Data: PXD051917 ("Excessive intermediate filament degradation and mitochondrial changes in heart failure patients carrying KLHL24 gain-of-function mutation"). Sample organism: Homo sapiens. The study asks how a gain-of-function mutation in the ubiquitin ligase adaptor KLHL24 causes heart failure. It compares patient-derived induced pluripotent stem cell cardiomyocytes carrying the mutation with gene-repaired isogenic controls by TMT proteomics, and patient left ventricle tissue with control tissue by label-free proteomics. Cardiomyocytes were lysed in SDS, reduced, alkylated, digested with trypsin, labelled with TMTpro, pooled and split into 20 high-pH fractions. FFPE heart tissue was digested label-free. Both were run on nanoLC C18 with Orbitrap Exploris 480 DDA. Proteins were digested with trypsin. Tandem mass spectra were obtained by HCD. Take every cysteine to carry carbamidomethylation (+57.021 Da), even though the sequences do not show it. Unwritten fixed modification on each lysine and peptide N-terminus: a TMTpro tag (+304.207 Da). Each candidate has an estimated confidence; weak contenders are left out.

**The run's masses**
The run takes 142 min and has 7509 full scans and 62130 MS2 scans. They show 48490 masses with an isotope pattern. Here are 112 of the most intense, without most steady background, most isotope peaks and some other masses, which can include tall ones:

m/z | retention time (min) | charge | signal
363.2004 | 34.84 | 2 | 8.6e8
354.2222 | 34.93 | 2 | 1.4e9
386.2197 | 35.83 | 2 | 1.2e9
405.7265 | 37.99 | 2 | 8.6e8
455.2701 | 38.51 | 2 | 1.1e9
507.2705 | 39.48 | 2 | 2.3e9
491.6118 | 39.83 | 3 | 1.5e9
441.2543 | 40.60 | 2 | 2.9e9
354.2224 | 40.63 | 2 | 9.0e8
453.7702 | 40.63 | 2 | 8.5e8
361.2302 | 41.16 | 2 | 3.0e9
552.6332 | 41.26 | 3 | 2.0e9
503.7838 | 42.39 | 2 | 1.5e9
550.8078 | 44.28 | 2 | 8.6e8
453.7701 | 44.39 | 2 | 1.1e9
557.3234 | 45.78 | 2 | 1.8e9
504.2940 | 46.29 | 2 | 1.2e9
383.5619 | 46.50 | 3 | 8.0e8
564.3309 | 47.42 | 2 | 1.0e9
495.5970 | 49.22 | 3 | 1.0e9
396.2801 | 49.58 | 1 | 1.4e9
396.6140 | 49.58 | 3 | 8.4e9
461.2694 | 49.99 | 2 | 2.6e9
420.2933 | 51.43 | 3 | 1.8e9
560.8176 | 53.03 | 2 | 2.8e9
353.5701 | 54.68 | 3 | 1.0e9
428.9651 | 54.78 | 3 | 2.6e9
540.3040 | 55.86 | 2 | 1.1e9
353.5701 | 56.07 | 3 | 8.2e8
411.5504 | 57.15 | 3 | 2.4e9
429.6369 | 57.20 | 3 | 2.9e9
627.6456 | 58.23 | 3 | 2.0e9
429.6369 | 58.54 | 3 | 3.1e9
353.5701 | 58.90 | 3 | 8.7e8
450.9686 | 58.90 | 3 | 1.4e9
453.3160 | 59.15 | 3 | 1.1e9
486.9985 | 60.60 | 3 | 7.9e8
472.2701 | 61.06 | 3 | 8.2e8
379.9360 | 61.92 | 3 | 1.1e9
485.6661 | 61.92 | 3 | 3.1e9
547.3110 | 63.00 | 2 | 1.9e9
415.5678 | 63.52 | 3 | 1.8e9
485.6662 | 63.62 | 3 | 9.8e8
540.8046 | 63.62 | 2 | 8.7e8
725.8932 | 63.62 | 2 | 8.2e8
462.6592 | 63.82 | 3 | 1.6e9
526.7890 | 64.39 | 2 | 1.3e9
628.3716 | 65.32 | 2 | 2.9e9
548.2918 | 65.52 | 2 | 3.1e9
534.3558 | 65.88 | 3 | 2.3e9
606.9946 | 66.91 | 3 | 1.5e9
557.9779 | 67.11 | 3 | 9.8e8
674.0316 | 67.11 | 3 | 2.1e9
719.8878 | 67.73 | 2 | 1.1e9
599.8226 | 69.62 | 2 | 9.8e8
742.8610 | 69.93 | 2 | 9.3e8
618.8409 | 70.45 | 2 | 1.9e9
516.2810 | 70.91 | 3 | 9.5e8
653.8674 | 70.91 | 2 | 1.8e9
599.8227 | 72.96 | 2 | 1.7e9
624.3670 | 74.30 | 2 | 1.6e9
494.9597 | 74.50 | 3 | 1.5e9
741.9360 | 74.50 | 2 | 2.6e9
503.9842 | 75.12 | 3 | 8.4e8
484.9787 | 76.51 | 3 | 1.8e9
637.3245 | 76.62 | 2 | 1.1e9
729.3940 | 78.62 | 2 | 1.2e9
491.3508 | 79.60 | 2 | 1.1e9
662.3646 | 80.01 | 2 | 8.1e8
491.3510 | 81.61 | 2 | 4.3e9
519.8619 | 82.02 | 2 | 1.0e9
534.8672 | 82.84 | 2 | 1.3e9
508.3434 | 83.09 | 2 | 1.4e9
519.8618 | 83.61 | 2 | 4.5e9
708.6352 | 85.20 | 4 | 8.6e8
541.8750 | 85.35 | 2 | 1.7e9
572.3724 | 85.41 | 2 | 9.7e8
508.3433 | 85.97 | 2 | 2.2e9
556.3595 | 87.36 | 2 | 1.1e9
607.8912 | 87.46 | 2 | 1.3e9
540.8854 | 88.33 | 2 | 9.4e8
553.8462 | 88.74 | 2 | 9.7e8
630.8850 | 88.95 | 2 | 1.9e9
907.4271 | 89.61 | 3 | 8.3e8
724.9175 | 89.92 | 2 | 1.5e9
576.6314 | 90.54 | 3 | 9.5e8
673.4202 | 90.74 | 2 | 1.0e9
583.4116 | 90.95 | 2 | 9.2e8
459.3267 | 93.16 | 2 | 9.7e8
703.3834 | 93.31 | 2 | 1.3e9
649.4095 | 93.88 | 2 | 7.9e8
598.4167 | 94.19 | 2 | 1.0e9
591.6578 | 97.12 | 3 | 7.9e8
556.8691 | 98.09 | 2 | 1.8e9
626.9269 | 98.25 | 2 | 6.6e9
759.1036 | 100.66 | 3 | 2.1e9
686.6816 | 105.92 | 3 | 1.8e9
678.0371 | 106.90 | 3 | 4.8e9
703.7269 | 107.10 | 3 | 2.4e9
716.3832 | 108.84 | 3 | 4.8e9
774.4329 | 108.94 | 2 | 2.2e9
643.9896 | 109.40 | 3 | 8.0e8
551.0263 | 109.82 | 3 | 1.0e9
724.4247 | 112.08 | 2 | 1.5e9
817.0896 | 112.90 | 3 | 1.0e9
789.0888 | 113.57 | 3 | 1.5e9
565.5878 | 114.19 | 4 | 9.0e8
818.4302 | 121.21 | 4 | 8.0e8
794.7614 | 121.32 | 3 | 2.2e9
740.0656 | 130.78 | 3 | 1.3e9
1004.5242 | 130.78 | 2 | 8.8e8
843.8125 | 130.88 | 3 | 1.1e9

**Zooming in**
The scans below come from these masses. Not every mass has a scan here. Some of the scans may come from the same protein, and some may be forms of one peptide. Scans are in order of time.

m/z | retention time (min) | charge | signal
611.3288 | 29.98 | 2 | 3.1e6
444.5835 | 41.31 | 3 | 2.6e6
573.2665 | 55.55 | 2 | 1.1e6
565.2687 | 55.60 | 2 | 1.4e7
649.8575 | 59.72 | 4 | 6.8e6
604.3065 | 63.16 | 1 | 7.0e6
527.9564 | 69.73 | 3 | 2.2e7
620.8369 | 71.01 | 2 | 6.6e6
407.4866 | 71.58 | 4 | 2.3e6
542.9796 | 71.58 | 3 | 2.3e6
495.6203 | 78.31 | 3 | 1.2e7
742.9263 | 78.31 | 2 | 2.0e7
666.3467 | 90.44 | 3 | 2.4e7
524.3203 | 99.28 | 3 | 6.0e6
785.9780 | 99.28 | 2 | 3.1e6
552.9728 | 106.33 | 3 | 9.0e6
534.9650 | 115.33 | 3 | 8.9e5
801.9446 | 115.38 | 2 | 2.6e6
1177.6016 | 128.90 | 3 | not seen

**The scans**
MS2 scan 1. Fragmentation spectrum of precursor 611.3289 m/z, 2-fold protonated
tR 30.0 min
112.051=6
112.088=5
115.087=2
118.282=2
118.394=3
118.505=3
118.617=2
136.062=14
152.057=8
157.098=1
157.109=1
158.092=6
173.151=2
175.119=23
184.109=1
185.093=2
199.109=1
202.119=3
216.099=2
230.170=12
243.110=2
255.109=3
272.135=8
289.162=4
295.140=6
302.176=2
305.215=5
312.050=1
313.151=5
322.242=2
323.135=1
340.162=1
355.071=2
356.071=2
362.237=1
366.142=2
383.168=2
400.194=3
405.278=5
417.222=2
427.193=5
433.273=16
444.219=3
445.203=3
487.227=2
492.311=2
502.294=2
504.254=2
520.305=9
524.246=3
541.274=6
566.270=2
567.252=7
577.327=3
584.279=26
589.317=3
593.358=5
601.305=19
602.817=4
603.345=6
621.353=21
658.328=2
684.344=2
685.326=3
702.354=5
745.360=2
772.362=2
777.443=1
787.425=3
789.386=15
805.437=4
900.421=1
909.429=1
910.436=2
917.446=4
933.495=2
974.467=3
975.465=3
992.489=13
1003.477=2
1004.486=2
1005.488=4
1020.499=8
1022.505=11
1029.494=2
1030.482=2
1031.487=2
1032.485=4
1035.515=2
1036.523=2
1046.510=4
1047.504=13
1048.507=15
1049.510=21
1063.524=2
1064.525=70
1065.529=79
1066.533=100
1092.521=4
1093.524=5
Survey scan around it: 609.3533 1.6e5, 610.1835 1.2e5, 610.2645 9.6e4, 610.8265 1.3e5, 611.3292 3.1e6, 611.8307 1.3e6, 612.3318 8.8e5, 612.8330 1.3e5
Putative peptide: QSTPSQNR
Probability: 99%
Labelled peaks:
  584.28 y5-NH3
  175.12 y1
  621.35 b3
  601.31 y5
  433.27 b1
  789.39 y7
  520.31 b2
  272.14 y2-NH3
  603.35 b3-H2O
  295.14 int. PSQ-H2O
  158.09 y1-NH3
  112.09 imm. R-NH3
  593.36 a3
  405.28 a1
  702.35 y6
  305.22 intact tag
  427.19 int. PSQN
  313.15 int. PSQ
  602.82 prec-NH3^2+
  805.44 b5
  289.16 y2
  685.33 y6-NH3
  400.19 y3-NH3
  787.43 b5-H2O
  502.29 b2-H2O
  487.23 y4-NH3
  417.22 y3
  504.25 y4
  933.50 b6
  772.36 y7-NH3
  492.31 a2
  684.34 y6-H2O
  157.11 y1-H2O
  777.44 a5

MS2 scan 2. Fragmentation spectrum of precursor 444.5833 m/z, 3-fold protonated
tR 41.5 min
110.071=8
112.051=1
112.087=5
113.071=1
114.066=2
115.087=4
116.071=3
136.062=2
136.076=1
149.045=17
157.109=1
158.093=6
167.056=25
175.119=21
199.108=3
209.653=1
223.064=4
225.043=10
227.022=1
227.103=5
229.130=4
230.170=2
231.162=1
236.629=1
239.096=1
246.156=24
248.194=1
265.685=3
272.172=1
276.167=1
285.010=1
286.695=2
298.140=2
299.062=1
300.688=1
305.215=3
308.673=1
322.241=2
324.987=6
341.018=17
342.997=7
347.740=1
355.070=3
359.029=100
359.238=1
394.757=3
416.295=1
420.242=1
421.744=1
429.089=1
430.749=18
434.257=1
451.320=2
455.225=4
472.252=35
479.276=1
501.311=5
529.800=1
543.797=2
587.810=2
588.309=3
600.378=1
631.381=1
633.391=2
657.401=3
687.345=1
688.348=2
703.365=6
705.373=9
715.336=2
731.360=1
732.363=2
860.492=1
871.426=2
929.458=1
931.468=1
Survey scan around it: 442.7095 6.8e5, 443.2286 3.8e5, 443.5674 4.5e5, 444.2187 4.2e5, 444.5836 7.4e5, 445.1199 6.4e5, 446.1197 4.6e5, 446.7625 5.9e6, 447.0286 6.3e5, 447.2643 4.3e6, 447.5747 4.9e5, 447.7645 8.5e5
Putative peptide: RGVGADPEAR
Probability: 99%
Labelled peaks:
  472.25 y4
  246.16 y2
  175.12 y1
  430.75 b6^2+
  158.09 y1-NH3
  112.09 imm. R-NH3
  501.31 b2-NH3
  455.23 y4-NH3
  229.13 y2-NH3
  305.22 intact tag
  657.40 b4-NH3
  715.34 y7
  871.43 y9
  543.80 b8^2+
  298.14 int. PEA
  479.28 b7^2+
  860.49 b6
  236.63 y4^2+
  600.38 b3-NH3
  231.16 b1^2+
  157.11 y1-H2O
  421.74 b6-H2O^2+

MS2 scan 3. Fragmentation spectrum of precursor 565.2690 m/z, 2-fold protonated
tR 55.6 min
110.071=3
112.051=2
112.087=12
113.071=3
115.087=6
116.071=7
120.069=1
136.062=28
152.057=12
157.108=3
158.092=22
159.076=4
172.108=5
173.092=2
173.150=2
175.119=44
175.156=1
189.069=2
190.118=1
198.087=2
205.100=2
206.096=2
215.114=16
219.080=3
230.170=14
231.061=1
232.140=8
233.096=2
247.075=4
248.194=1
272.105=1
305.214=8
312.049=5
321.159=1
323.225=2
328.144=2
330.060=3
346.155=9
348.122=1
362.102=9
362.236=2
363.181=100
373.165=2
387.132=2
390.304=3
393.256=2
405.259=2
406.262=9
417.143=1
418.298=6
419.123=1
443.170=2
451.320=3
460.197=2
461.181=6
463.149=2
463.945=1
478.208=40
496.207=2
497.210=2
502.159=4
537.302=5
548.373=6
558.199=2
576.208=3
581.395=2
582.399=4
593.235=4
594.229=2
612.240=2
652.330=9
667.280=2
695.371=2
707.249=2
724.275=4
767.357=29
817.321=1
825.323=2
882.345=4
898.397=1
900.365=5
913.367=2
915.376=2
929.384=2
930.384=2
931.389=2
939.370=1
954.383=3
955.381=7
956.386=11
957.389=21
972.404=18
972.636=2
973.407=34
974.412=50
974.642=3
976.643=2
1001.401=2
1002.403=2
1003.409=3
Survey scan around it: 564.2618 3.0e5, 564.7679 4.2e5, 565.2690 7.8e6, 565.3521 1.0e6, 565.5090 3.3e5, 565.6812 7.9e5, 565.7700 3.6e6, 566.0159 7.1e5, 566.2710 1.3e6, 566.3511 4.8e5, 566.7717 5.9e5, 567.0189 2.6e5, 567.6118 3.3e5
Putative peptide: TMDDMGR
Probability: 99%
Labelled peaks:
  363.18 y3
  175.12 y1
  478.21 y4
  767.36 b4
  158.09 y1-NH3
  215.11 y2-NH3
  112.09 imm. R-NH3
  652.33 b3
  346.16 y3-NH3
  406.26 b1
  362.10 int. MDD
  305.21 intact tag
  232.14 y2
  461.18 y4-NH3
  537.30 b2
  593.24 y5
  724.28 y6
  247.08 int. MD
  576.21 y5-NH3
  219.08 int. MD-CO
  157.11 y1-H2O
  189.07 int. MG
  460.20 y4-H2O
  707.25 y6-NH3
  231.06 int. DD
  898.40 b5
  419.12 int. DDMG

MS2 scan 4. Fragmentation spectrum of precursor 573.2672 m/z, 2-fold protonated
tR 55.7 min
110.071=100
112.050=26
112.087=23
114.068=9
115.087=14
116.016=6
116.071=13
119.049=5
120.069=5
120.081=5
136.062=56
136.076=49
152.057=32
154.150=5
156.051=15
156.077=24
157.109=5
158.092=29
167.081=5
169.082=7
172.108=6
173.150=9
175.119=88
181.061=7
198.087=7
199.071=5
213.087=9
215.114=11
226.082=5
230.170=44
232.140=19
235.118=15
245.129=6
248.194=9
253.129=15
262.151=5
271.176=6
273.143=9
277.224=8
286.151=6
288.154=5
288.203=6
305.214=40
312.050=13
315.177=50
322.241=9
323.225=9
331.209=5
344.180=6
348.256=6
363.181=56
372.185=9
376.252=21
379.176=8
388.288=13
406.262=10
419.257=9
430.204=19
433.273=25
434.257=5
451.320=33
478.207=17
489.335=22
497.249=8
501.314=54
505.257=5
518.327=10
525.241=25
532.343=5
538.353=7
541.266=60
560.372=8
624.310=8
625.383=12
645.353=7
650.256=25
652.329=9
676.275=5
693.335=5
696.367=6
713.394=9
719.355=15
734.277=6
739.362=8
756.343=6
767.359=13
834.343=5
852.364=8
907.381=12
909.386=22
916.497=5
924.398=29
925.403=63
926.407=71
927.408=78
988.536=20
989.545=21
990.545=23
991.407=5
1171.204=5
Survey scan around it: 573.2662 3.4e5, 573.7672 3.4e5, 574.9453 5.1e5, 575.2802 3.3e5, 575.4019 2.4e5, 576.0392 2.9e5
Compared with scan 3, this peptide measures about 16.00 Da heavier. The peaks in common include that scan's b1, b3, b4, y1 and y2. Moved by the same mass: that scan's y3 to 379.18.
Putative peptide: TMDDM[Oxidation]GR
Probability: 65%
Could also be: TM[Oxidation]DDMGR, 20%
Same sequence; the site is what is uncertain.
Labelled peaks under the best match:
  175.12 y1
  541.27 prec-CH4SO^2+
  315.18 y3-CH4SO
  305.21 intact tag
  158.09 y1-NH3
  112.09 imm. R-NH3
  430.20 y4-CH4SO
  232.14 y2
  767.36 b4
  215.11 y2-NH3
  406.26 b1
  652.33 b3
  379.18 y3
  739.36 a4
  157.11 y1-H2O
  676.28 y6-CH4SO

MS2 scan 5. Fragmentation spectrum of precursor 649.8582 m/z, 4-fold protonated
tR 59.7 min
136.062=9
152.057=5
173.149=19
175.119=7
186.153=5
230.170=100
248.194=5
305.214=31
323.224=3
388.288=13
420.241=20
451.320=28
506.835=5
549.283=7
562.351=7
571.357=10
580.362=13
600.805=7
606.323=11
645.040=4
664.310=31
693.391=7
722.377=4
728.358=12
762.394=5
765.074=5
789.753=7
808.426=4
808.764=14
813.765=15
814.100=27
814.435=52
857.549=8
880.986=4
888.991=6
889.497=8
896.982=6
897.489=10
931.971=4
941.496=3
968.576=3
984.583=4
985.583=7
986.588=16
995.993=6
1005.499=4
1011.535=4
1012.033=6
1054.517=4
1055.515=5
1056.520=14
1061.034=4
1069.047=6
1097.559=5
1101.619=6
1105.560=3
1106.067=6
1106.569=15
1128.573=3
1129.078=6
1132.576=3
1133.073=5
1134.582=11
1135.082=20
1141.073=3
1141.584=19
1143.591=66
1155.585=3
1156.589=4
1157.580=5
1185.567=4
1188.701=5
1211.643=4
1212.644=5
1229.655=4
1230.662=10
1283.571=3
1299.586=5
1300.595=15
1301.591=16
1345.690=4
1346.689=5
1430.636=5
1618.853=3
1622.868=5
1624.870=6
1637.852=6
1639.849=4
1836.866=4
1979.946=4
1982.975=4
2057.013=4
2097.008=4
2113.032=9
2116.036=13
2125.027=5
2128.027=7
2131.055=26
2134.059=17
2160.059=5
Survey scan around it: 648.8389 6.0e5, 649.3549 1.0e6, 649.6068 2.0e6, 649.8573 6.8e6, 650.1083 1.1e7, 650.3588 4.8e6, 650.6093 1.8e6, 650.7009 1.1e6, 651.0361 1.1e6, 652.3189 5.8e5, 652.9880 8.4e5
Putative peptide: DEDKDEDEKEK
Probability: 99%
Labelled peaks:
  305.21 intact tag
  664.31 b3
  451.32 y1
  420.24 b1
  580.36 y2
  728.36 b7^2+
  606.32 b5^2+
  571.36 y4^2+
  549.28 b2
  693.39 y6^2+
  562.35 y2-H2O
  506.84 y3^2+
  1212.64 b5 isotope
  645.04 y8^3+
  1211.64 b5

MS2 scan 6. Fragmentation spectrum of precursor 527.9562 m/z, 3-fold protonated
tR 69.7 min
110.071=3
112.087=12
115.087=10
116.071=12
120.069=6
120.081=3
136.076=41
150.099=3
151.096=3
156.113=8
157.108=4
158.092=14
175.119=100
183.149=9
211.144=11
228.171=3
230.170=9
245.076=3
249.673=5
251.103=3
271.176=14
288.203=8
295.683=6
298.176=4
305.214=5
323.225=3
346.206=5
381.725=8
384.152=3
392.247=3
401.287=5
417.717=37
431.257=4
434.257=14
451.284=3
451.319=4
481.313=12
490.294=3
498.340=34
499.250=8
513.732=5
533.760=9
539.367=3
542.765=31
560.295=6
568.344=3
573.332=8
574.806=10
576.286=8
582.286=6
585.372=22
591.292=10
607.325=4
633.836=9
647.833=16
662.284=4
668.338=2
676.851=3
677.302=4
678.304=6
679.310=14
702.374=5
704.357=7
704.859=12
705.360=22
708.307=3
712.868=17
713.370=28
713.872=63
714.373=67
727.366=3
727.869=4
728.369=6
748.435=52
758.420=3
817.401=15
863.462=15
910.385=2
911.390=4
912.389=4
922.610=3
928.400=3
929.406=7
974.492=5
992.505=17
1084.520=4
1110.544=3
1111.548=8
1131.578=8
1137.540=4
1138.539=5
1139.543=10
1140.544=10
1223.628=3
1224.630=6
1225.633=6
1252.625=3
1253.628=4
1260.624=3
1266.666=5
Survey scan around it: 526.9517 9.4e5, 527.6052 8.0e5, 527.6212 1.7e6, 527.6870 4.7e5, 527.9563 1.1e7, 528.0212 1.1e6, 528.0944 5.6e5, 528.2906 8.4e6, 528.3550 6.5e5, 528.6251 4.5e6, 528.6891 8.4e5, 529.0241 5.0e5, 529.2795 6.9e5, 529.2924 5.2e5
Putative peptide: EREDYSPLIR
Probability: 99%
Labelled peaks:
  175.12 y1
  748.44 y6
  136.08 imm. Y
  417.72 b4^2+
  498.34 y4
  542.77 b6^2+
  585.37 y5
  992.51 y8
  647.83 b8^2+
  817.40 b4-NH3
  863.46 y7
  158.09 y1-NH3
  434.26 b1
  271.18 y2-NH3
  481.31 y4-NH3
  112.09 imm. R-NH3
  211.14 int. PL
  574.81 y9^2+
  591.29 b7^2+
  533.76 b6-H2O^2+
  183.15 int. PL-CO
  288.20 y2
  1131.58 y9-NH3
  573.33 b2-NH3
  499.25 b5^2+
  295.68 b2^2+
  582.29 b7-H2O^2+
  305.21 intact tag
  249.67 y4^2+
  401.29 y3
  974.49 y8-H2O
  702.37 b3-NH3
  157.11 y1-H2O
  298.18 int. SPL
  1084.52 b6
  251.10 int. YS
  245.08 int. ED
  568.34 y5-NH3

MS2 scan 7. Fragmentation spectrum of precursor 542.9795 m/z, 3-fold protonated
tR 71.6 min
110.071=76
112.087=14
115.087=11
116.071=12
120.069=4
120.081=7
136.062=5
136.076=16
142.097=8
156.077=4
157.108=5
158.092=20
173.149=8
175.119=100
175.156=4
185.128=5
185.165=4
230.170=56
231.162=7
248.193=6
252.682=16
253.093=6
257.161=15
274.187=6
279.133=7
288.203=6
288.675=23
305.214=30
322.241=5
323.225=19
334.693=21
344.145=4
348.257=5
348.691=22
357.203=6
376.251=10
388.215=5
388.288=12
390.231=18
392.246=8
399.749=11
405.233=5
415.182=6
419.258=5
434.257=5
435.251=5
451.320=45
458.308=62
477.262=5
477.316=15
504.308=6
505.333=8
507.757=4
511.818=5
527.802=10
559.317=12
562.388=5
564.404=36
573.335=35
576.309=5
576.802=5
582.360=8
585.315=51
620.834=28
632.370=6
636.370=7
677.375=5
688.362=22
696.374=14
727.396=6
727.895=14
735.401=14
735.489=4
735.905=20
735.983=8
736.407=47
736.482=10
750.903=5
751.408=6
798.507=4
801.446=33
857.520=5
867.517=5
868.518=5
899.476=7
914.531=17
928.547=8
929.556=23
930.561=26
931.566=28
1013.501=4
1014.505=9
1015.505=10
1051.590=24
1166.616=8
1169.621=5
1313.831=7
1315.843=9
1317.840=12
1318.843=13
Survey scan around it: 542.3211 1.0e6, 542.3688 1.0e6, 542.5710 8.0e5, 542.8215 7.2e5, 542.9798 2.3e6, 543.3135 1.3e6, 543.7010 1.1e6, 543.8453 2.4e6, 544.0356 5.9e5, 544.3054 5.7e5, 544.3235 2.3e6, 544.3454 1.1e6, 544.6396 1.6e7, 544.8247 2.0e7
Putative peptide: RDHIIDDALVR
Probability: 99%
Labelled peaks:
  175.12 y1
  110.07 imm. H
  458.31 y4
  585.32 b7^2+
  573.34 y5
  801.45 y7
  305.21 intact tag
  620.83 b8^2+
  1051.59 y9
  288.68 b2^2+
  348.69 b3-NH3^2+
  688.36 y6
  158.09 y1-NH3
  914.53 y8
  257.16 y2-NH3
  696.37 b3-NH3
  112.09 imm. R-NH3
  559.32 b2-NH3
  527.80 b6^2+
  1166.62 y10
  231.16 b1^2+
  357.20 b3^2+
  274.19 y2
  415.18 int. IDDA
  253.09 int. DH
  185.13 int. AL
  405.23 b4-NH3^2+
  576.80 b7-NH3^2+
  157.11 y1-H2O
  677.38 b9^2+
  1169.62 b7
  576.31 b7-H2O^2+
  344.15 int. IDD

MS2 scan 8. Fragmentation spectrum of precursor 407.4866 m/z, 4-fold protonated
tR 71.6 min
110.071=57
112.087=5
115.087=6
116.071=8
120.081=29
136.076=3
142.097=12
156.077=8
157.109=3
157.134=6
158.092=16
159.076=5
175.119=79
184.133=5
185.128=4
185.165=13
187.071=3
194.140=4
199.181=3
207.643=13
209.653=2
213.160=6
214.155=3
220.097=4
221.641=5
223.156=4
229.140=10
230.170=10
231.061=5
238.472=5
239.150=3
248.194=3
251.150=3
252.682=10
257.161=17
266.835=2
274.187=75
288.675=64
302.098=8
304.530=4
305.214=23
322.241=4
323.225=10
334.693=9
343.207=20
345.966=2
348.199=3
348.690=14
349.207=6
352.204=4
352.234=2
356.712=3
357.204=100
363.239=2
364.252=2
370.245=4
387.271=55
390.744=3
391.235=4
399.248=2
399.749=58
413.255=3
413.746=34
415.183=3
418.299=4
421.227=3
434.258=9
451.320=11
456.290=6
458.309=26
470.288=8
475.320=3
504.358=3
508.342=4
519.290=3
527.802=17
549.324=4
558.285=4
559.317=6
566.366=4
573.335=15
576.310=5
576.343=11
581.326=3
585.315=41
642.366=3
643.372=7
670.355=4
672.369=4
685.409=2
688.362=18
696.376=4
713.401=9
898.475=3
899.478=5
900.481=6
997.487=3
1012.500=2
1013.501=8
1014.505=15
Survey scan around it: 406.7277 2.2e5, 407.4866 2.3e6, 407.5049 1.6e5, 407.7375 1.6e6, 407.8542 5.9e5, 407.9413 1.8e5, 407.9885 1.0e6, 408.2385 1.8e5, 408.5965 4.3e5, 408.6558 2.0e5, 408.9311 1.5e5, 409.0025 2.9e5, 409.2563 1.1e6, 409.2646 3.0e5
The same neutral mass as scan 7, at another charge and at about the same time. Shared peaks include scan 7's b3^2+, b6^2+, b7^2+, y1, y2, y4, y5 and y6.
Putative peptide: RDHIIDDALVR
Probability: 99%
Labelled peaks:
  357.20 b3^2+
  175.12 y1
  274.19 y2
  288.68 b2^2+
  110.07 imm. H
  387.27 y3
  585.32 b7^2+
  413.75 b4^2+
  458.31 y4
  305.21 intact tag
  688.36 y6
  257.16 y2-NH3
  527.80 b6^2+
  158.09 y1-NH3
  573.34 y5
  348.69 b3-NH3^2+
  185.17 int. LV-CO
  576.34 b2
  713.40 b3
  470.29 b5^2+
  302.10 int. DDA
  157.13 int. AL-CO
  213.16 int. LV
  559.32 b2-NH3
  112.09 imm. R-NH3
  576.31 b7-H2O^2+
  159.08 int. DA-CO
  231.06 int. DD
  238.47 b3^3+
  370.25 y3-NH3
  185.13 int. AL
  194.14 y3^2+
  352.20 b6^3+
  223.16 int. HI-CO
  670.36 y6-H2O
  696.38 b3-NH3
  187.07 int. DA
  348.20 b3-H2O^2+
  519.29 b6-NH3^2+
  157.11 y1-H2O
  251.15 int. HI
  415.18 int. IDDA
  685.41 a3

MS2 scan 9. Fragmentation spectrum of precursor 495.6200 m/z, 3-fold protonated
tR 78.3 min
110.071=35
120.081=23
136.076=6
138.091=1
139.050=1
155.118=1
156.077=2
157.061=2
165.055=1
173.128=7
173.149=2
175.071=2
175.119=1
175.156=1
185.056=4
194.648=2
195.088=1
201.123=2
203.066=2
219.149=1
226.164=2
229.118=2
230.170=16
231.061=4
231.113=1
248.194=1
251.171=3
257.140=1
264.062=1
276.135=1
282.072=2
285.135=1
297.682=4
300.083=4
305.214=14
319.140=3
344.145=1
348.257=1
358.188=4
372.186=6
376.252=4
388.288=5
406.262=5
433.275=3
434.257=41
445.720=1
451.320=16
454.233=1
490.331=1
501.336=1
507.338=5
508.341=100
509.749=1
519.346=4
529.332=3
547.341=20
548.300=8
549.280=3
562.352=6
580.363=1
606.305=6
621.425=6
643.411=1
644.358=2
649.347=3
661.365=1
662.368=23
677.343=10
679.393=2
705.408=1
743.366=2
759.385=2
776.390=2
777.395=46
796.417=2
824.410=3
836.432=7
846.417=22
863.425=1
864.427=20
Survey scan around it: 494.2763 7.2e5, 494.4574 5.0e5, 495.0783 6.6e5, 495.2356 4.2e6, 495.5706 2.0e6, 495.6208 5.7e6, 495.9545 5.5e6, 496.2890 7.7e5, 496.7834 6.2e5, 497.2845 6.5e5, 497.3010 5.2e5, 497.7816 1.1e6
Putative peptide: EIDDSIGK
Probability: 99%
Labelled peaks:
  508.34 y2
  777.40 b4
  434.26 b1
  662.37 b3
  846.42 b5-H2O
  547.34 b2
  864.43 b5
  451.32 y1
  305.21 intact tag
  836.43 a5
  173.13 int. SI-CO
  621.43 y3
  406.26 a1
  185.06 int. DS-H2O
  519.35 a2
  231.06 int. DD
  529.33 b2-H2O
  229.12 int. ID
  203.07 int. DS
  226.16 y1^2+
  201.12 int. SI
  759.39 b4-H2O
  175.07 int. DS-CO
  644.36 b3-H2O
  490.33 y2-H2O
  344.15 int. IDD

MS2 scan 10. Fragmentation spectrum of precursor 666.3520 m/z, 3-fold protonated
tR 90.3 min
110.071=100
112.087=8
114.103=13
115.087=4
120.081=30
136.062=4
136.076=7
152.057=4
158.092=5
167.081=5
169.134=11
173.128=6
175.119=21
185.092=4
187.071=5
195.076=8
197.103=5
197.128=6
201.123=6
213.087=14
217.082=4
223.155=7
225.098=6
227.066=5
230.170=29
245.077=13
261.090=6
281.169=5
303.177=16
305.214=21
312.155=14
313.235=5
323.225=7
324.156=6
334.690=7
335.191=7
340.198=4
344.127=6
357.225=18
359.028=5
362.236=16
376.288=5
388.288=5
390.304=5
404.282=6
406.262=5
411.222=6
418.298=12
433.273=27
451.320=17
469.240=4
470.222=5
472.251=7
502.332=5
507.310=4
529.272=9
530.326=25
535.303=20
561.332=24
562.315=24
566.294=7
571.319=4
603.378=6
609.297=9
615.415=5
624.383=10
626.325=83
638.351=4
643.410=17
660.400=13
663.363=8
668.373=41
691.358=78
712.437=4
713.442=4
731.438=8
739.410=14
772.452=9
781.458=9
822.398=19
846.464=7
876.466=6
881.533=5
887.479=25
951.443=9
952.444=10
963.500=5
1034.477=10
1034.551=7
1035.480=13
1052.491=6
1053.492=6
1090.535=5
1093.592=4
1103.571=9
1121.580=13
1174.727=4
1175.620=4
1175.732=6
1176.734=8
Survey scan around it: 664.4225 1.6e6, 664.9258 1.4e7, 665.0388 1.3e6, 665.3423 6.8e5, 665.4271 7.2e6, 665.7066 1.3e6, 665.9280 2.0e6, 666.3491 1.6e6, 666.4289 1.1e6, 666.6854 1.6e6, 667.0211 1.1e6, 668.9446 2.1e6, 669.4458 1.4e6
Putative peptide: GPALEDFSHLPPEQR
Probability: 99%
Labelled peaks:
  110.07 imm. H
  626.33 y5
  120.08 imm. F
  530.33 b3
  887.48 b6
  305.21 intact tag
  175.12 y1
  643.41 b4
  362.24 b1
  303.18 y2
  739.41 y6
  1121.58 b8
  1103.57 b8-H2O
  609.30 y5-NH3
  529.27 y4
  772.45 b5
  112.09 imm. R-NH3
  1034.55 b7
  876.47 y7
  324.16 int. PPE
  411.22 int. PALE
  158.09 y1-NH3
  502.33 a3
  615.42 a4
  963.50 y8

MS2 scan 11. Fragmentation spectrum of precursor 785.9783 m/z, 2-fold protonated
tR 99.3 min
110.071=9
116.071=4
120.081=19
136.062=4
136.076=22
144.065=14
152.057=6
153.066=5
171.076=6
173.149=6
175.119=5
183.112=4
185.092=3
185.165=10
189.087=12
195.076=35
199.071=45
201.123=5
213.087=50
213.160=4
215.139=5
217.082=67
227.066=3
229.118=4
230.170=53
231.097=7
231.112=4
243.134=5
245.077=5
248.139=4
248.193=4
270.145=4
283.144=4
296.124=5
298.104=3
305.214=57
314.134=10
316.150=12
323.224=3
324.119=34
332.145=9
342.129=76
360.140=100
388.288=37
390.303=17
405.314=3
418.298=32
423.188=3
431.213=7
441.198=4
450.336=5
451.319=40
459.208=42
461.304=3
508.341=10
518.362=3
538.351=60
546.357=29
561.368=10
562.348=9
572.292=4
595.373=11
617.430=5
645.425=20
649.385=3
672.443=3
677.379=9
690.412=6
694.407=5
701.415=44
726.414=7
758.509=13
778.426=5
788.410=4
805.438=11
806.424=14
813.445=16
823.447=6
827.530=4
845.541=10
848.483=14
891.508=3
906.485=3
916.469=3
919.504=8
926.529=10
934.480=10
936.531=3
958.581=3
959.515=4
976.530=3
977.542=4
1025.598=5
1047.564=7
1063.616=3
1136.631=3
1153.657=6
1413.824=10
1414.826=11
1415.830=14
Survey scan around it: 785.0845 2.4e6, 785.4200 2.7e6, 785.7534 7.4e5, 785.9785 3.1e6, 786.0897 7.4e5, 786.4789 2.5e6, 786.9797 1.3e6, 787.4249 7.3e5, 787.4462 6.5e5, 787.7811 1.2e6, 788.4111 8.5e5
Putative peptide: IQVLSMSGK
Probability: 99%
Labelled peaks:
  305.21 intact tag
  451.32 y1
  418.30 b1
  546.36 b2
  645.43 b3
  390.30 a1
  813.45 y5
  758.51 b4
  595.37 y3
  926.53 y6
  508.34 y2
  845.54 b5
  726.41 y4
  1153.66 y8
  1025.60 y7
  617.43 a3
  827.53 b5-H2O
  1063.62 b7
  1136.63 y8-NH3
  518.36 a2

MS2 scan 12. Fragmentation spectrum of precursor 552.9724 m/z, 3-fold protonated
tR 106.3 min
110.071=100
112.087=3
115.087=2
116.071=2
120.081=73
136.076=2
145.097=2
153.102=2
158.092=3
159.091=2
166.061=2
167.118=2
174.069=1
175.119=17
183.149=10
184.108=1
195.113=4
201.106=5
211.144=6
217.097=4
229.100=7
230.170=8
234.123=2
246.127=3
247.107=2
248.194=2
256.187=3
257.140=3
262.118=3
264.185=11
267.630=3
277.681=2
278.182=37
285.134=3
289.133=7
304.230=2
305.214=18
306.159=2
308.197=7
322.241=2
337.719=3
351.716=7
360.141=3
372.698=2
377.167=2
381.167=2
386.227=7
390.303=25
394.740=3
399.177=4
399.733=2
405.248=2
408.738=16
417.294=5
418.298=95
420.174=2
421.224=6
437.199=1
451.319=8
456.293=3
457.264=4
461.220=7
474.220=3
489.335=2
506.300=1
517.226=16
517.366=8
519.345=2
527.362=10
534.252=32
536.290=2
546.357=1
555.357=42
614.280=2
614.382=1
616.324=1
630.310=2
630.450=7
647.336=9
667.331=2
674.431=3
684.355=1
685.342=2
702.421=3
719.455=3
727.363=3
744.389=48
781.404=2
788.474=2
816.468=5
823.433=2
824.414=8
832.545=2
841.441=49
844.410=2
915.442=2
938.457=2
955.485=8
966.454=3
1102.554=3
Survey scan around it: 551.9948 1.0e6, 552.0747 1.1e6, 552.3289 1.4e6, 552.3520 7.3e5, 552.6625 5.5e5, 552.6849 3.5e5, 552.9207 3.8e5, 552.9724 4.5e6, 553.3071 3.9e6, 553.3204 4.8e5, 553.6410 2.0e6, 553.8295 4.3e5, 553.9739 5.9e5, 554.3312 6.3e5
Putative peptide: IHFNPPLPMMR
Probability: 99%
Labelled peaks:
  110.07 imm. H
  418.30 b1
  120.08 imm. F
  841.44 y7
  744.39 y6
  555.36 b2
  278.18 b2^2+
  534.25 y4
  390.30 a1
  305.21 intact tag
  175.12 y1
  408.74 b4^2+
  517.23 y4-NH3
  183.15 int. PL-CO
  527.36 a2
  647.34 y5
  824.41 y7-NH3
  955.49 y8
  229.10 int. PM
  308.20 int. PPL
  351.72 b3^2+
  289.13 y2-NH3
  211.14 int. PL
  421.22 y7^2+
  201.11 int. PM-CO
  816.47 b4
  457.26 b5^2+
  399.18 int. HFN
  195.11 int. PP
  1102.55 y9
  158.09 y1-NH3
  262.12 int. FN
  702.42 b3
  285.13 int. HF
  360.14 int. PMM
  257.14 int. HF-CO
  727.36 y6-NH3
  267.63 y4^2+
  674.43 a3
  112.09 imm. R-NH3
  372.70 y6^2+
  306.16 y2
  938.46 y8-NH3
  167.12 int. PP-CO
  536.29 int. PPLPM
  788.47 a4
  667.33 int. PPLPMM
  399.73 b4-H2O^2+
  420.17 y3-NH3
  405.25 int. PPLP
  234.12 int. FN-CO
  630.31 y5-NH3
  437.20 y3
Likely interfering peptide: LVILANNCPALR (3+), giving y4 456.29, b2 517.37, y5 616.32, b3 630.45, y7 844.41, y8 915.44

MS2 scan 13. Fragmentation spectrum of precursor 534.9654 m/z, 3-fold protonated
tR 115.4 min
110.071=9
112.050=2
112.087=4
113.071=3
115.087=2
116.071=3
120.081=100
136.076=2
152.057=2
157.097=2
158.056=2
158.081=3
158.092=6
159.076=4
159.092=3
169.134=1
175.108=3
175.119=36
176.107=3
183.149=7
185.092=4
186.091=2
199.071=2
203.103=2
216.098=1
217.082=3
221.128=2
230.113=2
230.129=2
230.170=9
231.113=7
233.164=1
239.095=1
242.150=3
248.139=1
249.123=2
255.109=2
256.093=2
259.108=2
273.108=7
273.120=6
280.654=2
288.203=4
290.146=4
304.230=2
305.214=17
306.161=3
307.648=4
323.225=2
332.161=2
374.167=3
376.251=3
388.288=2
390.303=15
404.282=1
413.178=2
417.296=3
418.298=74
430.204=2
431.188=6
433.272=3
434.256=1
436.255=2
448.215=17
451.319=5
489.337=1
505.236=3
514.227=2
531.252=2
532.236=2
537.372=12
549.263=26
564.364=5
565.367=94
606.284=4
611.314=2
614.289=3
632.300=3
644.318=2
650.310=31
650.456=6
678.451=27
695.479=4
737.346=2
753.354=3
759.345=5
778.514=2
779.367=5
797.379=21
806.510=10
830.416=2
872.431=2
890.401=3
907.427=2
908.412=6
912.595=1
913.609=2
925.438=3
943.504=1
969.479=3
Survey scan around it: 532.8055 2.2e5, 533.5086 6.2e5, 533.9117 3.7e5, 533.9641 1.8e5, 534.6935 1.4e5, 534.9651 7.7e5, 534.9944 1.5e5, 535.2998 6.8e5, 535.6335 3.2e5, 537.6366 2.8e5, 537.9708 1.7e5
Putative peptide: LFLQFTTGTDR
Probability: 99%
Labelled peaks:
  120.08 imm. F
  565.37 b2
  418.30 b1
  175.12 y1
  650.31 y6
  678.45 b3
  549.26 y5
  797.38 y7
  305.21 intact tag
  448.22 y4
  390.30 a1
  537.37 a2
  806.51 b4
  231.11 int. FT-H2O
  908.41 y8-NH3
  273.12 y2-NH3
  650.46 a3
  158.09 y1-NH3
  431.19 y4-NH3
  779.37 y7-H2O
  112.09 imm. R-NH3
  159.08 int. TG
  290.15 y2
  185.09 int. TT-H2O
  242.15 int. LQ
  374.17 y3-NH3
  217.08 int. TD
  632.30 y6-H2O
  175.11 int. TT-CO
  925.44 y8
  221.13 int. FT-CO
  249.12 int. FT
  532.24 y5-NH3
  531.25 y5-H2O
  907.43 y8-H2O
  203.10 int. TT
  199.07 int. TD-H2O
  778.51 a4
  430.20 y4-H2O
  216.10 y4-NH3^2+

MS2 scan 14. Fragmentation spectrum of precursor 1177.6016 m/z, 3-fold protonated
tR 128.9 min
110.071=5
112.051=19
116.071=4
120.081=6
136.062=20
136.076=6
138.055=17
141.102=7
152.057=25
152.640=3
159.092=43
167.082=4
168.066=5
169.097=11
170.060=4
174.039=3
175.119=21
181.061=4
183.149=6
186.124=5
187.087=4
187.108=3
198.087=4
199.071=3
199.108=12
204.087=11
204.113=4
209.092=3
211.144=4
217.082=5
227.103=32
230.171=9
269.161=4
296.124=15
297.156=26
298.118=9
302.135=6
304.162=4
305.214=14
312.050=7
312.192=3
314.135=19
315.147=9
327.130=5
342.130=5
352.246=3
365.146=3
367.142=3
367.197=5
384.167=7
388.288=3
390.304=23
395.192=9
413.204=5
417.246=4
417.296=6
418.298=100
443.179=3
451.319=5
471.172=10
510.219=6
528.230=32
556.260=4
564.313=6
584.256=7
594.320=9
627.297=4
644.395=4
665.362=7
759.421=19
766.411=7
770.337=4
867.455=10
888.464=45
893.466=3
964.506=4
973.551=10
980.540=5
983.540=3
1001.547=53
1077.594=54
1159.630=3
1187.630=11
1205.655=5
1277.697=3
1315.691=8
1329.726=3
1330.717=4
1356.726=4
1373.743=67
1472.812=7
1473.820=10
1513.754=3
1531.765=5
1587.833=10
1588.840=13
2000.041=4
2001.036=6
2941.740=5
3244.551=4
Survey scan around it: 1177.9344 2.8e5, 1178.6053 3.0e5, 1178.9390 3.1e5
Putative peptide: IPEDEIWQSEPESVDVPAQPITTTFLER
Probability: 99%
Labelled peaks:
  418.30 b1
  1373.74 y12
  1077.59 y9
  1001.55 b6
  888.46 b5
  159.09 imm. W
  227.10 int. PE
  528.23 int. PESVD
  297.16 int. PAQ
  390.30 a1
  175.12 y1
  759.42 b4
  314.14 int. SEP
  296.12 int. SEP-H2O
  305.21 intact tag
  1588.84 y14 isotope
  199.11 int. PE-CO
  169.10 int. PA
  1187.63 b7
  1587.83 y14
  471.17 int. PEDE
  1473.82 y13 isotope
  973.55 a6
  867.46 y7
  594.32 y10-H2O^2+
  315.15 int. WQ
  1315.69 b8
  141.10 int. PA-CO
  584.26 int. PEDEI
  1472.81 y13
  766.41 y6
  665.36 y5
  564.31 y4
  183.15 int. PI-CO
  302.14 int. SVD
  120.08 imm. F
  2001.04 y18 isotope
  413.20 int. PESV
  217.08 int. SE
  342.13 int. PED
  1531.77 b10
  1205.66 y10
  980.54 y8
  1356.73 y12-NH3
  644.40 b3
  2000.04 y18
  211.14 int. PI
  627.30 int. PESVDV
  770.34 int. PEDEIW
  417.25 y3
  304.16 y2
  209.09 int. PE-H2O
  1513.75 b10-H2O
  187.11 int. SV
  199.07 int. SE-H2O
  312.19 int. PIT
  983.54 b6-H2O
  443.18 int. SEPE
  1159.63 a7

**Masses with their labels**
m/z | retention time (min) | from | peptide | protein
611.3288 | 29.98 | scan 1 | QSTPSQNR | RRP1
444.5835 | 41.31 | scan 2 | RGVGADPEAR | RRP1
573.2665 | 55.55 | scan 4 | TMDDM[Oxidation]GR (site uncertain) | MAOB
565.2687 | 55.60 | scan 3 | TMDDMGR | MAOB
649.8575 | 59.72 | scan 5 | DEDKDEDEKEK | UBE3A
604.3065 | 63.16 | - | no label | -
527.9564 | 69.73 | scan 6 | EREDYSPLIR | UBE3A
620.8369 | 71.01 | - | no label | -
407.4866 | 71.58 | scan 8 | RDHIIDDALVR | UBE3A
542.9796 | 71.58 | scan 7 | RDHIIDDALVR | UBE3A
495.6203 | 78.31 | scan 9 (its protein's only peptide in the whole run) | EIDDSIGK | GALNS (rests on one peptide)
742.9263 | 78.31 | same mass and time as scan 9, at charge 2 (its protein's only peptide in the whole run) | EIDDSIGK | GALNS (rests on one peptide)
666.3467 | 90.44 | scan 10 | GPALEDFSHLPPEQR | FNBP1L
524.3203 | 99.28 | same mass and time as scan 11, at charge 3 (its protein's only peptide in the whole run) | IQVLSMSGK | SLC25A15 (rests on one peptide)
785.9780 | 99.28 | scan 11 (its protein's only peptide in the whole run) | IQVLSMSGK | SLC25A15 (rests on one peptide)
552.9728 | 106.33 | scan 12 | IHFNPPLPMMR | MAOB
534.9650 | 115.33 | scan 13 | LFLQFTTGTDR | UBE3A
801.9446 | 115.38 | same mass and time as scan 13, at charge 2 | LFLQFTTGTDR | UBE3A
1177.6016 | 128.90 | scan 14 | IPEDEIWQSEPESVDVPAQPITTTFLER | MAOB

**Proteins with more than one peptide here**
- Scans 1 and 2: 2 peptides of Ribosomal RNA processing protein 1 homolog A (RRP1, P56182). These scans cover residues 314-321 and 394-403 of its 461 residues.
- Scans 3, 4, 12 and 14: 3 peptides of Amine oxidase [flavin-containing] B (MAOB, P27338). These scans cover residues 121-127, 272-282 and 457-484 of its 520 residues.
- Scans 5, 6, 7, 8 and 13: 4 peptides of Ubiquitin-protein ligase E3A (UBE3A, Q05086). These scans cover residues 142-151, 185-195, 529-539 and 804-814 of its 875 residues.